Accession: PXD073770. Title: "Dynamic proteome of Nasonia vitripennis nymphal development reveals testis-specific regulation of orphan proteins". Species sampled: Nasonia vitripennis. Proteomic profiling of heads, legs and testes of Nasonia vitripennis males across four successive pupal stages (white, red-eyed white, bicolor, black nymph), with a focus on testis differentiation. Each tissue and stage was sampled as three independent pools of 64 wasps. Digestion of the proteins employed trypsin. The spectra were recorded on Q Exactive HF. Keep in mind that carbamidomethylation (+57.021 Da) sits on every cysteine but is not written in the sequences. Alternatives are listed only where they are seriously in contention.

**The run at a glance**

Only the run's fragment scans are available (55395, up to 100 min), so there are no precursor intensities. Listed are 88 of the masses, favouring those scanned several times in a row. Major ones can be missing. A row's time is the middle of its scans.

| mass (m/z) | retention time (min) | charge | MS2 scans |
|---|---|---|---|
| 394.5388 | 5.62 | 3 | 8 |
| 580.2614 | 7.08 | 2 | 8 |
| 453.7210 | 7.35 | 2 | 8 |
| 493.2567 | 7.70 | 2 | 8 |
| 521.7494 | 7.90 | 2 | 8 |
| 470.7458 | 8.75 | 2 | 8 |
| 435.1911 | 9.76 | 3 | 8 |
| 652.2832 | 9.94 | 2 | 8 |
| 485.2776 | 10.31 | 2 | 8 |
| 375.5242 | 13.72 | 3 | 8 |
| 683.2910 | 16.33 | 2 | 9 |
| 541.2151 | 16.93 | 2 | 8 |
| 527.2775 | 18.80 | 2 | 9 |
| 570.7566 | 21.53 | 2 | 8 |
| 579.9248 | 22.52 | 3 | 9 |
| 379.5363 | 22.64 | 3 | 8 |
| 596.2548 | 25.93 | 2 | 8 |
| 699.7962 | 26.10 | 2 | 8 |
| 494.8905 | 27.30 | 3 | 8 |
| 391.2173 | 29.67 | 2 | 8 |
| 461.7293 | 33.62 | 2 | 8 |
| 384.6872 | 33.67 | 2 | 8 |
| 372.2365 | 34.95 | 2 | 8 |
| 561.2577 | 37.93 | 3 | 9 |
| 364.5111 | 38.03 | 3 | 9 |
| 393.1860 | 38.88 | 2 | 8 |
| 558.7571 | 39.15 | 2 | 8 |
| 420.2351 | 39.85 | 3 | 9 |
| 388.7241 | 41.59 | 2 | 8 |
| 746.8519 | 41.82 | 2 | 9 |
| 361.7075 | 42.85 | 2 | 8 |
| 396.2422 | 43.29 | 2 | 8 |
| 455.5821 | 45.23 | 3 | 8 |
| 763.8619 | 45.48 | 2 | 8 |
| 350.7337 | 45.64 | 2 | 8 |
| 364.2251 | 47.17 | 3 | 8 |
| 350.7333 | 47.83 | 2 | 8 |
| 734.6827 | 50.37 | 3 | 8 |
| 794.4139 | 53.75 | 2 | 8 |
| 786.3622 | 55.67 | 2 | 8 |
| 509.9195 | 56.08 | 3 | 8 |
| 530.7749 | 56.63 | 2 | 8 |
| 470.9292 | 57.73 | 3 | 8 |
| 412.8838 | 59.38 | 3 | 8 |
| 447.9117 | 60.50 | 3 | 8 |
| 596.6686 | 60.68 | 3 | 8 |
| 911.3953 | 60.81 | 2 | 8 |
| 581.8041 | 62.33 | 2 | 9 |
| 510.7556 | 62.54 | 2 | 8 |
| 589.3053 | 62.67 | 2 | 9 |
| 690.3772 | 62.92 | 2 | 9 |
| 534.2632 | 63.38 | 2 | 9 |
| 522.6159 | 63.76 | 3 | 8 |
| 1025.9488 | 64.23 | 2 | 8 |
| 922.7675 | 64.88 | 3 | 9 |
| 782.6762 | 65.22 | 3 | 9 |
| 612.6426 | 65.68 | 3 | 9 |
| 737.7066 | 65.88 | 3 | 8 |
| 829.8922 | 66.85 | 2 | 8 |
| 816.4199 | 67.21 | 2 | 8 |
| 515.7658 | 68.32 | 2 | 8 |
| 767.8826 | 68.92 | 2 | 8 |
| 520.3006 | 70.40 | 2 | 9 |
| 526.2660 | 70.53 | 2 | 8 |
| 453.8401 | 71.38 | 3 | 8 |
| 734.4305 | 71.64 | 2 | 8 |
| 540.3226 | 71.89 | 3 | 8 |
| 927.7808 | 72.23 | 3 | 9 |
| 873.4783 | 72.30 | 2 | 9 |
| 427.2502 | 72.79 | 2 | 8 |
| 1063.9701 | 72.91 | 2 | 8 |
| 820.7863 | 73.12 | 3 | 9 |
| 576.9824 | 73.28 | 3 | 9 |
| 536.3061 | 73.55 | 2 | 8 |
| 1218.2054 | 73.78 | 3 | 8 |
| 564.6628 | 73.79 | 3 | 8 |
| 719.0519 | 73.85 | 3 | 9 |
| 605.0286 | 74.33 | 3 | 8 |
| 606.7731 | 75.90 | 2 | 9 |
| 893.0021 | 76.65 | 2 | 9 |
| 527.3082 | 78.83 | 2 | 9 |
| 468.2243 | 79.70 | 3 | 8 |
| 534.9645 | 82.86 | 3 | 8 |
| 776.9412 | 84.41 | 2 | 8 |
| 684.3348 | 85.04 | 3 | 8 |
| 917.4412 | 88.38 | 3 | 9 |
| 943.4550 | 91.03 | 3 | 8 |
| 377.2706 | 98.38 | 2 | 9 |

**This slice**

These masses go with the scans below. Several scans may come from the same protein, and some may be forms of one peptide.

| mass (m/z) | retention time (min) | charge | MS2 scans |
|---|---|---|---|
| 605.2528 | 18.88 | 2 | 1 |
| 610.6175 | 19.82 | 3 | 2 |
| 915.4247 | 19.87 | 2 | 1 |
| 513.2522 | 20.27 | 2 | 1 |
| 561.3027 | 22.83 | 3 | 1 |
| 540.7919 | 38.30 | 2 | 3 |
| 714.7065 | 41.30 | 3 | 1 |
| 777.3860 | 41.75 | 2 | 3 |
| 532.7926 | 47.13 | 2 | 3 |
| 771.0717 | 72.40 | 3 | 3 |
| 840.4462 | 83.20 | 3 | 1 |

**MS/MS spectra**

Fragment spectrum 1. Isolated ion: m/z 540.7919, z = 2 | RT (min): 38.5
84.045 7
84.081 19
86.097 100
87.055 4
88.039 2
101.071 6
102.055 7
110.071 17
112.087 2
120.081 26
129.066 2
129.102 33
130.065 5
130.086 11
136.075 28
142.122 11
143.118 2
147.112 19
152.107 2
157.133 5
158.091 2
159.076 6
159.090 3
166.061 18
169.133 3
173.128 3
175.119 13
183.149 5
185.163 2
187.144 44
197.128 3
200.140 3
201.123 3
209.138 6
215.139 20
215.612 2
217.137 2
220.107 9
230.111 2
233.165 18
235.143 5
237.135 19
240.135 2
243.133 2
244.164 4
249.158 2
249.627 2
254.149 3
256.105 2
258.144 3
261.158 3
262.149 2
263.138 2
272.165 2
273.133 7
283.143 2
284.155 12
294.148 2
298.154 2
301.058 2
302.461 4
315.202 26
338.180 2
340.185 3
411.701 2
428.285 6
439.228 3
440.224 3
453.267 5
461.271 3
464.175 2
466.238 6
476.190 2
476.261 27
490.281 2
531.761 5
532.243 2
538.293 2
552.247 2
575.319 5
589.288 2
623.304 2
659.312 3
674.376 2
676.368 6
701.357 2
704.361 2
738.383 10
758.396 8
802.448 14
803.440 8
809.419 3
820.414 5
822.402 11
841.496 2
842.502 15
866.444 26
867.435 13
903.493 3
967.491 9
First choice: ITGAYM(+15.99)LPAK (prob. 99%)
Protein: Macro domain-containing protein (100117741, A0A7M7HFR1)
Matched peaks: Imm-K-NH3 = 84.081 | Imm-L/I = 86.097 | y1-H2O+ = 129.102 | y1-NH3+ = 130.086 | Imm-Y = 136.075 | y1+ = 147.112 | a2+ = 187.144 | b2-H2O+ = 197.128 | y2-H2O+ = 200.140 | y2-NH3+ = 201.123 | b2+ = 215.139 | int. TGA = 230.111 | a3+ = 244.164 | b3-H2O+ = 254.149 | y3+ = 315.202 | y4+ = 428.285 | y5+ = 575.319 | y6+ = 738.383 | y8-CH4SO+ = 802.448 | y7+ = 809.419 | y8+ = 866.444 | y9-CH4SO+ = 903.493 | y9+ = 967.491

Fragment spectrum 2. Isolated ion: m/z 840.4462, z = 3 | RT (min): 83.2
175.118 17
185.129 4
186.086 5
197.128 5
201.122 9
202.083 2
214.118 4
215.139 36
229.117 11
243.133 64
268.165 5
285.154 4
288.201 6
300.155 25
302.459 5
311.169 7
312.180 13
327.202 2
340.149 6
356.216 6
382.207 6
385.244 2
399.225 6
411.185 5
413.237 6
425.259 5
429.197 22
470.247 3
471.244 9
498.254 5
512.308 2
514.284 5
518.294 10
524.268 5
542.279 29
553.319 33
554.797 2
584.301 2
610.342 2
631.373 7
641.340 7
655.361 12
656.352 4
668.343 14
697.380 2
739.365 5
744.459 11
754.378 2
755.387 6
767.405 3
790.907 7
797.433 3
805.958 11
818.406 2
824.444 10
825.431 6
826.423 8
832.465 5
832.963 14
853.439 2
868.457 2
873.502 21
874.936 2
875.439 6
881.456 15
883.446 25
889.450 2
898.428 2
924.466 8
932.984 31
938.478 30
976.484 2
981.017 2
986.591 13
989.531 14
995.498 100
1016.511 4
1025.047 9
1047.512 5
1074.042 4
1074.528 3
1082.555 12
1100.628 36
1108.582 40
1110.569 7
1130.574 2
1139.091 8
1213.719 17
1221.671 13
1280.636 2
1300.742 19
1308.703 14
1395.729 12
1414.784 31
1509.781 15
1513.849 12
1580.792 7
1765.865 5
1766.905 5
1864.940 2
First choice: LEIDAIVNAANSSLLGGGGVDGAIHR (prob. 99%)
Protein: Macro domain-containing protein (100117741, A0A7M7HFR1)
Matched peaks: y1+ = 175.118 | int. AI = 185.129 | int. NA = 186.086 | int. SL = 201.122 | int. NS = 202.083 | int. VN = 214.118 | a2+ = 215.139 | int. ID = 229.117 | b2+ = 243.133 | int. VNA = 285.154 | int. IDA = 300.155 | y2+ = 312.180 | int. IVN = 327.202 | b3+ = 356.216 | int. DAIV = 399.225 | int. IDAI = 413.237 | y3+ = 425.259 | int. EIDA = 429.197 | b4+ = 471.244 | y11++ = 498.254 | a5+ = 514.284 | b5-H2O+ = 524.268 | b5+ = 542.279 | y5+ = 553.319 | y12++ = 554.797 | b6+ = 655.361 | y6+ = 668.343 | y16++ = 755.387 | y7+ = 767.405 | y17++ = 790.907 | y8+ = 824.444 | y18++ = 826.423 | y19-NH3++ = 874.936 | y9+ = 881.456 | y19++ = 883.446 | y20-NH3++ = 924.466 | y20++ = 932.984 | y10+ = 938.478 | y21-NH3++ = 981.017 | y21++ = 989.531 | y11+ = 995.498 | y22++ = 1025.047 | y23-NH3++ = 1074.042 | y23++ = 1082.555 | y12+ = 1108.582 | y24-NH3++ = 1130.574 | y24++ = 1139.091 | y13+ = 1221.671 | b13-H2O+ = 1280.636 | y14+ = 1308.703 | y15+ = 1395.729 | y16+ = 1509.781 | y17+ = 1580.792 | y19+ = 1765.865 | y20+ = 1864.940

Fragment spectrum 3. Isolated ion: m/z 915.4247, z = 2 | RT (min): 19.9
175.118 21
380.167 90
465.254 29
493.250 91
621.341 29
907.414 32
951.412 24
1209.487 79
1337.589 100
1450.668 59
First choice: GAGGHLKEECATLNGCR (prob. 90%)
Protein: Macro domain-containing protein (100117741, A0A7M7HFR1)
Matched peaks: y1+ = 175.118 | b5+ = 380.167 | a6+ = 465.254 | b6+ = 493.250 | b7+ = 621.341 | y8+ = 951.412 | y10+ = 1209.487 | y11+ = 1337.589 | y12+ = 1450.668

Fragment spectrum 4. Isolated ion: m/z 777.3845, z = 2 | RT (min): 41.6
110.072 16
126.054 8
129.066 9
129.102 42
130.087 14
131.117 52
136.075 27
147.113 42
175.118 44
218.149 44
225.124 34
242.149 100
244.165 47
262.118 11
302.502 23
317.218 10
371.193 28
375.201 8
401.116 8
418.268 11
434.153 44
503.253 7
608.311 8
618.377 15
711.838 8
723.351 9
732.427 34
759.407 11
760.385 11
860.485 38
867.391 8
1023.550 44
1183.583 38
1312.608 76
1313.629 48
First choice: LQECYQNSLTVAK (prob. 99%)
Protein: Macro domain-containing protein (100117741, A0A7M7HFR1)
Matched peaks: y1-H2O+ = 129.102 | y1-NH3+ = 130.087 | Imm-Y = 136.075 | y1+ = 147.113 | y2+ = 218.149 | b2-NH3+ = 225.124 | b2+ = 242.149 | y3+ = 317.218 | b3+ = 371.193 | y4+ = 418.268 | y6+ = 618.377 | y12-H2O++ = 711.838 | y7+ = 732.427 | y8+ = 860.485 | y9+ = 1023.550 | y10+ = 1183.583 | y11+ = 1312.608

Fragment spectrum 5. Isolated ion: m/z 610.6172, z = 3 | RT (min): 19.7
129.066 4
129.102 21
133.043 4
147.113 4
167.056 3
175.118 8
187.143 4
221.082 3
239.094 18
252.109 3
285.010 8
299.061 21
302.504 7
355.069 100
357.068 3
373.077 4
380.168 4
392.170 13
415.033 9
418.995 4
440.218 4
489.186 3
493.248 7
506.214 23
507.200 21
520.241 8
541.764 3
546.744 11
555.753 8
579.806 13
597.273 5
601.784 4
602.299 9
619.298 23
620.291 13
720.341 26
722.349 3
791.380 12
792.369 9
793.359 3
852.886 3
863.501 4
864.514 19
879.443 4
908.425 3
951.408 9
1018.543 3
The same neutral mass as scan 3, in a different charge state and at about the same time. Shared peaks include scan 3's b5+, b6+, y1+ and y8+.
First choice: GAGGHLKEECATLNGCR (prob. 99%)
Protein: Macro domain-containing protein (100117741, A0A7M7HFR1)
Matched peaks: b2+ = 129.066 | Imm-C(cam) = 133.043 | y1+ = 175.118 | int. GGH = 252.109 | b5+ = 380.168 | y3+ = 392.170 | b9++ = 440.218 | y4-NH3+ = 489.186 | b6+ = 493.248 | y4+ = 506.214 | b10++ = 520.241 | b11-H2O++ = 546.744 | b11++ = 555.753 | b12-H2O++ = 597.273 | y5+ = 619.298 | y6+ = 720.341 | y7+ = 791.380 | b9+ = 879.443 | y8+ = 951.408

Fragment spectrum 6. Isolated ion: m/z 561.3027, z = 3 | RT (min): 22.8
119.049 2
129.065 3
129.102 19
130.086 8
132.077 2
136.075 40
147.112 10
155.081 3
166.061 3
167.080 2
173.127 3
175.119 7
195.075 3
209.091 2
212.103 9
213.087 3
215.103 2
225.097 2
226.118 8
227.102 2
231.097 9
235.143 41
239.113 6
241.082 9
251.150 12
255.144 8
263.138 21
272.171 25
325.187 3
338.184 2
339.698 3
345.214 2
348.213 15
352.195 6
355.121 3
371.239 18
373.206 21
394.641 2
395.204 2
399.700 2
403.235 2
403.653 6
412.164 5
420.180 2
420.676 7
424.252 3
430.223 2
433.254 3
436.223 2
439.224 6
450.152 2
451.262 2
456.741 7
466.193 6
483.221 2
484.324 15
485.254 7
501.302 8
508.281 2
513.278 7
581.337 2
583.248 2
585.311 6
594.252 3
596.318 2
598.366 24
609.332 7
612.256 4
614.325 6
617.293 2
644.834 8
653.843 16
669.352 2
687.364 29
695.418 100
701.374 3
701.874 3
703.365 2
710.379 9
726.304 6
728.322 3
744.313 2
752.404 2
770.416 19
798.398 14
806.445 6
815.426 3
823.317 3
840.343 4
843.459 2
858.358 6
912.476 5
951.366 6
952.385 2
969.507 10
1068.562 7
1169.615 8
First choice: YVIHTVGPQGEKPEK (prob. 99%)
Protein: Macro domain-containing protein (100117741, A0A7M7HFR1)
Matched peaks: y1-H2O+ = 129.102 | y1-NH3+ = 130.086 | Imm-Y = 136.075 | y1+ = 147.112 | int. GP = 155.081 | int. PE-H2O = 209.091 | int. PQ = 226.118 | int. PE = 227.102 | a2+ = 235.143 | int. HT = 239.113 | y4++ = 251.150 | b2+ = 263.138 | int. HTV = 338.184 | int. IHT = 352.195 | y3+ = 373.206 | int. HTVG = 395.204 | y7-NH3++ = 399.700 | int. VIHT = 451.262 | y8++ = 456.741 | y9++ = 485.254 | y4+ = 501.302 | b4+ = 513.278 | y11++ = 585.311 | b5-H2O+ = 596.318 | b5+ = 614.325 | y12-H2O++ = 644.834 | y12++ = 653.843 | y6-H2O+ = 669.352 | y6+ = 687.364 | y13-H2O++ = 701.374 | y13-NH3++ = 701.874 | y13++ = 710.379 | b7-H2O+ = 752.404 | b7+ = 770.416 | y7-NH3+ = 798.398 | y7+ = 815.426 | y8+ = 912.476 | y9+ = 969.507 | y10+ = 1068.562 | y11+ = 1169.615

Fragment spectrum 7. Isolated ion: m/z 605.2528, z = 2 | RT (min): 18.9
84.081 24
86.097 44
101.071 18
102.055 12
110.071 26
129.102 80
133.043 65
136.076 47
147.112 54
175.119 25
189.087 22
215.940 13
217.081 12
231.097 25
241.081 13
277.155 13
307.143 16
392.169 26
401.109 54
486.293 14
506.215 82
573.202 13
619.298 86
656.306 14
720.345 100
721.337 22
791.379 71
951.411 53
Relative to scan 5, the neutral mass is about 620.34 Da lighter. Shared peaks include that scan's y1+, y3+, y4+, y5+, y6+, y7+ and y8+.
First choice: EECATLNGCR (prob. 99%)
Protein: Macro domain-containing protein (100117741, A0A7M7HFR1)
Matched peaks: Imm-L/I = 86.097 | a1+ = 102.055 | Imm-C(cam) = 133.043 | y1+ = 175.119 | a2+ = 231.097 | b2-H2O+ = 241.081 | y3+ = 392.169 | b3-H2O+ = 401.109 | y4+ = 506.215 | b5-H2O+ = 573.202 | y5+ = 619.298 | y6+ = 720.345 | y7+ = 791.379 | y8+ = 951.411

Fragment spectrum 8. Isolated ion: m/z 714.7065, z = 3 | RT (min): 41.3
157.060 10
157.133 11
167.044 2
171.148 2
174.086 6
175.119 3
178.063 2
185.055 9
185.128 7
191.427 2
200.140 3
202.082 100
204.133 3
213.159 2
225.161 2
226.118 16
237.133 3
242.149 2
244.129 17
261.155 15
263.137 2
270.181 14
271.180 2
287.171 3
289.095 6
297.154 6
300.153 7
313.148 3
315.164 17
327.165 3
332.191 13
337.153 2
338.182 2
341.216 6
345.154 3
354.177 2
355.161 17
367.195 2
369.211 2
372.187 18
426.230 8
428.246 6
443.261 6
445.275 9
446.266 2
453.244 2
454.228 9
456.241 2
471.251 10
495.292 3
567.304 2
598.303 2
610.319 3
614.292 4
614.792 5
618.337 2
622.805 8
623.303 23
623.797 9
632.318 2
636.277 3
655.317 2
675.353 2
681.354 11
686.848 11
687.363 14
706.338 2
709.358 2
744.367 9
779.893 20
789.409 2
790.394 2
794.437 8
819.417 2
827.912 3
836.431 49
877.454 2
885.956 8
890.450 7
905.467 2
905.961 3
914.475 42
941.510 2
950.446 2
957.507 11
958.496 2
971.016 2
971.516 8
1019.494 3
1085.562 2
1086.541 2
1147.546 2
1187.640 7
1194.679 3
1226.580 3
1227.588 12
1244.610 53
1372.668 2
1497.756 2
First choice: SNIGVLADKPQETNTELANK (prob. 99%)
Protein: Macro domain-containing protein (100117741, A0A7M7HFR1)
Matched peaks: int. LA-CO = 157.133 | a2+ = 174.086 | b2-NH3+ = 185.055 | int. LA = 185.128 | b2+ = 202.082 | int. VL = 213.159 | int. PQ = 226.118 | y2-NH3+ = 244.129 | y2+ = 261.155 | int. IGV = 270.181 | a3+ = 287.171 | b3-H2O+ = 297.154 | int. LAD = 300.153 | b3+ = 315.164 | y3+ = 332.191 | y6++ = 338.182 | int. GVLA = 341.216 | b4-H2O+ = 354.177 | b4-NH3+ = 355.161 | b4+ = 372.187 | y4-NH3+ = 428.246 | a5+ = 443.261 | y4+ = 445.275 | b5-H2O+ = 453.244 | b5-NH3+ = 454.228 | b5+ = 471.251 | b6-NH3+ = 567.304 | y11-NH3++ = 614.292 | y11-NH3++ isotope = 614.792 | y11++ = 622.805 | y12++ = 686.848 | y13++ = 744.367 | y14++ = 779.893 | y7+ = 789.409 | y15-NH3++ = 827.912 | y15++ = 836.431 | y16-NH3++ = 877.454 | y16++ = 885.956 | y8+ = 890.450 | y17-H2O++ = 905.467 | b17++ = 905.961 | y17++ = 914.475 | y18++ = 971.016 | y9+ = 1019.494 | y10+ = 1147.546 | y11-H2O+ = 1226.580 | y11-NH3+ = 1227.588 | y11+ = 1244.610

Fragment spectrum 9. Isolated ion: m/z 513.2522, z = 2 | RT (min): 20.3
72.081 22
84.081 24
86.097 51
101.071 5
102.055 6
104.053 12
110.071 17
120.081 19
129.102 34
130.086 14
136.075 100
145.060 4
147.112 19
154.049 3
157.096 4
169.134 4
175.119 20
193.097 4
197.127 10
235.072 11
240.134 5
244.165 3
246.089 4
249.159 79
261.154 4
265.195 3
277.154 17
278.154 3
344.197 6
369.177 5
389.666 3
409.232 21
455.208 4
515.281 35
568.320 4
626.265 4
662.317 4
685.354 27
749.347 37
First choice: YLSM(+15.99)PAAEK (prob. 99%)
Protein: Macro domain-containing protein (100117741, A0A7M7HFR1)
Matched peaks: Imm-K-NH3 = 84.081 | Imm-L/I = 86.097 | Imm-E = 102.055 | Imm-M = 104.053 | y1-H2O+ = 129.102 | y1-NH3+ = 130.086 | Imm-Y = 136.075 | y1+ = 147.112 | int. SM(+15.99) = 235.072 | int. PAA = 240.134 | a2+ = 249.159 | b2+ = 277.154 | int. PAAE = 369.177 | y5+ = 515.281 | y6+ = 662.317 | y7-CH4SO+ = 685.354 | y7+ = 749.347

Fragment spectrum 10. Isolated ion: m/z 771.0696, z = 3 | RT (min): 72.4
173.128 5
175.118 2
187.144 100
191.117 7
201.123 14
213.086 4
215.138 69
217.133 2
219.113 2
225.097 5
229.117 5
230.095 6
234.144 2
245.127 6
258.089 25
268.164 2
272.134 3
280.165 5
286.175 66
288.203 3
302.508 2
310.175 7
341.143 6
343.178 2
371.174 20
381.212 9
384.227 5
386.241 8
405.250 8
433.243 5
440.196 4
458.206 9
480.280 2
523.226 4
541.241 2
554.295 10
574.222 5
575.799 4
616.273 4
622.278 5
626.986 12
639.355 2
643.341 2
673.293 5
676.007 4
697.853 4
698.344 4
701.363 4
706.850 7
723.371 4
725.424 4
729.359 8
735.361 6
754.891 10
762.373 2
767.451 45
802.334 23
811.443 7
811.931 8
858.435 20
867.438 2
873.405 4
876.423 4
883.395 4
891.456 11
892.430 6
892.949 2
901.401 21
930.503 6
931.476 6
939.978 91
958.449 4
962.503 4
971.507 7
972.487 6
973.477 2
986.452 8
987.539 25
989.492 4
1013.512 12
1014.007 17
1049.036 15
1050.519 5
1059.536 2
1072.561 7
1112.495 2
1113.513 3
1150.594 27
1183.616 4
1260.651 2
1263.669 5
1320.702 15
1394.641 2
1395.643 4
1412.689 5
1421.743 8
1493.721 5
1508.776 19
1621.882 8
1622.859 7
First choice: TIAFPCISTGIYGYPQRPAAK (prob. 99%)
Protein: Macro domain-containing protein (100117741, A0A7M7HFR1)
Matched peaks: a2+ = 187.144 | int. AF-CO = 191.117 | y2-NH3+ = 201.123 | b2+ = 215.138 | int. FP-CO = 217.133 | int. AF = 219.113 | int. PC-CO = 230.095 | int. FP = 245.127 | int. PC = 258.089 | b3-H2O+ = 268.164 | b3+ = 286.175 | int. PCI = 371.174 | y7++ = 384.227 | y4+ = 386.241 | a4+ = 405.250 | b4+ = 433.243 | int. PCIS = 458.206 | y10++ = 575.799 | int. PCISTG = 616.273 | y18+++ = 676.007 | y14++ = 754.891 | y7+ = 767.451 | y15++ = 811.443 | y16++ = 891.456 | y8+ = 930.503 | y17-NH3++ = 931.476 | y17++ = 939.978 | b9-H2O+ = 973.477 | y9+ = 987.539 | y18++ = 1013.512 | y18++ isotope = 1014.007 | y19++ = 1049.036 | y10+ = 1150.594 | y11+ = 1263.669 | y12+ = 1320.702 | y13+ = 1421.743 | y14+ = 1508.776 | y15+ = 1621.882

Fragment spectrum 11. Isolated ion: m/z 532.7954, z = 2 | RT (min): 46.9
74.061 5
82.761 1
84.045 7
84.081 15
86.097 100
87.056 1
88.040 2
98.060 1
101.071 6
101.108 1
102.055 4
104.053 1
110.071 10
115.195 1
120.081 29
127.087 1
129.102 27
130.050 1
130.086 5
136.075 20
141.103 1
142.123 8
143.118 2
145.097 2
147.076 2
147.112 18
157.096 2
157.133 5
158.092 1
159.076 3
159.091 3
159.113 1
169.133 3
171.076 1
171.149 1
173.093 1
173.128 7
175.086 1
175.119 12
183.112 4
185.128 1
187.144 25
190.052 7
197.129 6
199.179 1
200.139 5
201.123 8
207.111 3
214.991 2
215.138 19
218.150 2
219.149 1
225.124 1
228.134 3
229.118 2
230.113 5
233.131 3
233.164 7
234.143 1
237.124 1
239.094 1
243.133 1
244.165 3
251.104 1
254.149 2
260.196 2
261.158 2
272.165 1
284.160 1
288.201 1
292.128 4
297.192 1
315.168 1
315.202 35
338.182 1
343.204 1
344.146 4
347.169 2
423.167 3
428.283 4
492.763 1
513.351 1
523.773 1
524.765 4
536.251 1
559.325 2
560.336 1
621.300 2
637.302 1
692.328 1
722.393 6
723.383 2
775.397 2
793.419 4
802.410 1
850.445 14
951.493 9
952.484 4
Compared with scan 1, this peptide measures about 15.99 Da lighter. The peaks in common include that scan's b2+, y1+, y3+ and y4+. Shifted by that mass: that scan's y5+ to 559.325, y6+ to 722.393, y7+ to 793.419, y8+ to 850.445, y9+ to 951.493.
First choice: ITGAYMLPAK (prob. 99%)
Protein: Macro domain-containing protein (100117741, A0A7M7HFR1)
Matched peaks: Imm-T = 74.061 | Imm-K-NH3 = 84.081 | Imm-L/I = 86.097 | Imm-K = 101.108 | Imm-M = 104.053 | y1-H2O+ = 129.102 | y1-NH3+ = 130.086 | Imm-Y = 136.075 | y1+ = 147.112 | int. TG = 159.076 | a2+ = 187.144 | b2-H2O+ = 197.129 | y2-H2O+ = 200.139 | y2-NH3+ = 201.123 | b2+ = 215.138 | y2+ = 218.150 | int. TGA = 230.113 | a3+ = 244.165 | b3-H2O+ = 254.149 | b3+ = 272.165 | int. GAY = 292.128 | y3-H2O+ = 297.192 | y3+ = 315.202 | b4+ = 343.204 | int. GAYM = 423.167 | y4+ = 428.283 | y5+ = 559.325 | b6+ = 637.302 | y6+ = 722.393 | y7+ = 793.419 | y8+ = 850.445 | y9+ = 951.493

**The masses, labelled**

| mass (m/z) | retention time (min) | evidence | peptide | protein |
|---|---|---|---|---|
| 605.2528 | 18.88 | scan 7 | EECATLNGCR | Macro domain-containing protein (A0A7M7HFR1) |
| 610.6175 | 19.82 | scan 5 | GAGGHLKEECATLNGCR | Macro domain-containing protein (A0A7M7HFR1) |
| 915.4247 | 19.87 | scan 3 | GAGGHLKEECATLNGCR | Macro domain-containing protein (A0A7M7HFR1) |
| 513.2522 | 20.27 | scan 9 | YLSM(+15.99)PAAEK | Macro domain-containing protein (A0A7M7HFR1) |
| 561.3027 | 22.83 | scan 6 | YVIHTVGPQGEKPEK | Macro domain-containing protein (A0A7M7HFR1) |
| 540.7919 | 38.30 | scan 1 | ITGAYM(+15.99)LPAK | Macro domain-containing protein (A0A7M7HFR1) |
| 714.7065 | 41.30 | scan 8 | SNIGVLADKPQETNTELANK | Macro domain-containing protein (A0A7M7HFR1) |
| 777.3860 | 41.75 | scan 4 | LQECYQNSLTVAK | Macro domain-containing protein (A0A7M7HFR1) |
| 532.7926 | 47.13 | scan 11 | ITGAYMLPAK | Macro domain-containing protein (A0A7M7HFR1) |
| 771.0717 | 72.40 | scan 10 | TIAFPCISTGIYGYPQRPAAK | Macro domain-containing protein (A0A7M7HFR1) |
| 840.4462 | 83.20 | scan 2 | LEIDAIVNAANSSLLGGGGVDGAIHR | Macro domain-containing protein (A0A7M7HFR1) |

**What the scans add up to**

- Scans 1, 2, 3, 4, 5, 6, 7, 8, 9, 10 and 11: 9 peptides of Macro domain-containing protein (100117741, A0A7M7HFR1). These scans cover residues 56-64, 90-109, 120-162, 168-205 and 211-231 of its 277 residues.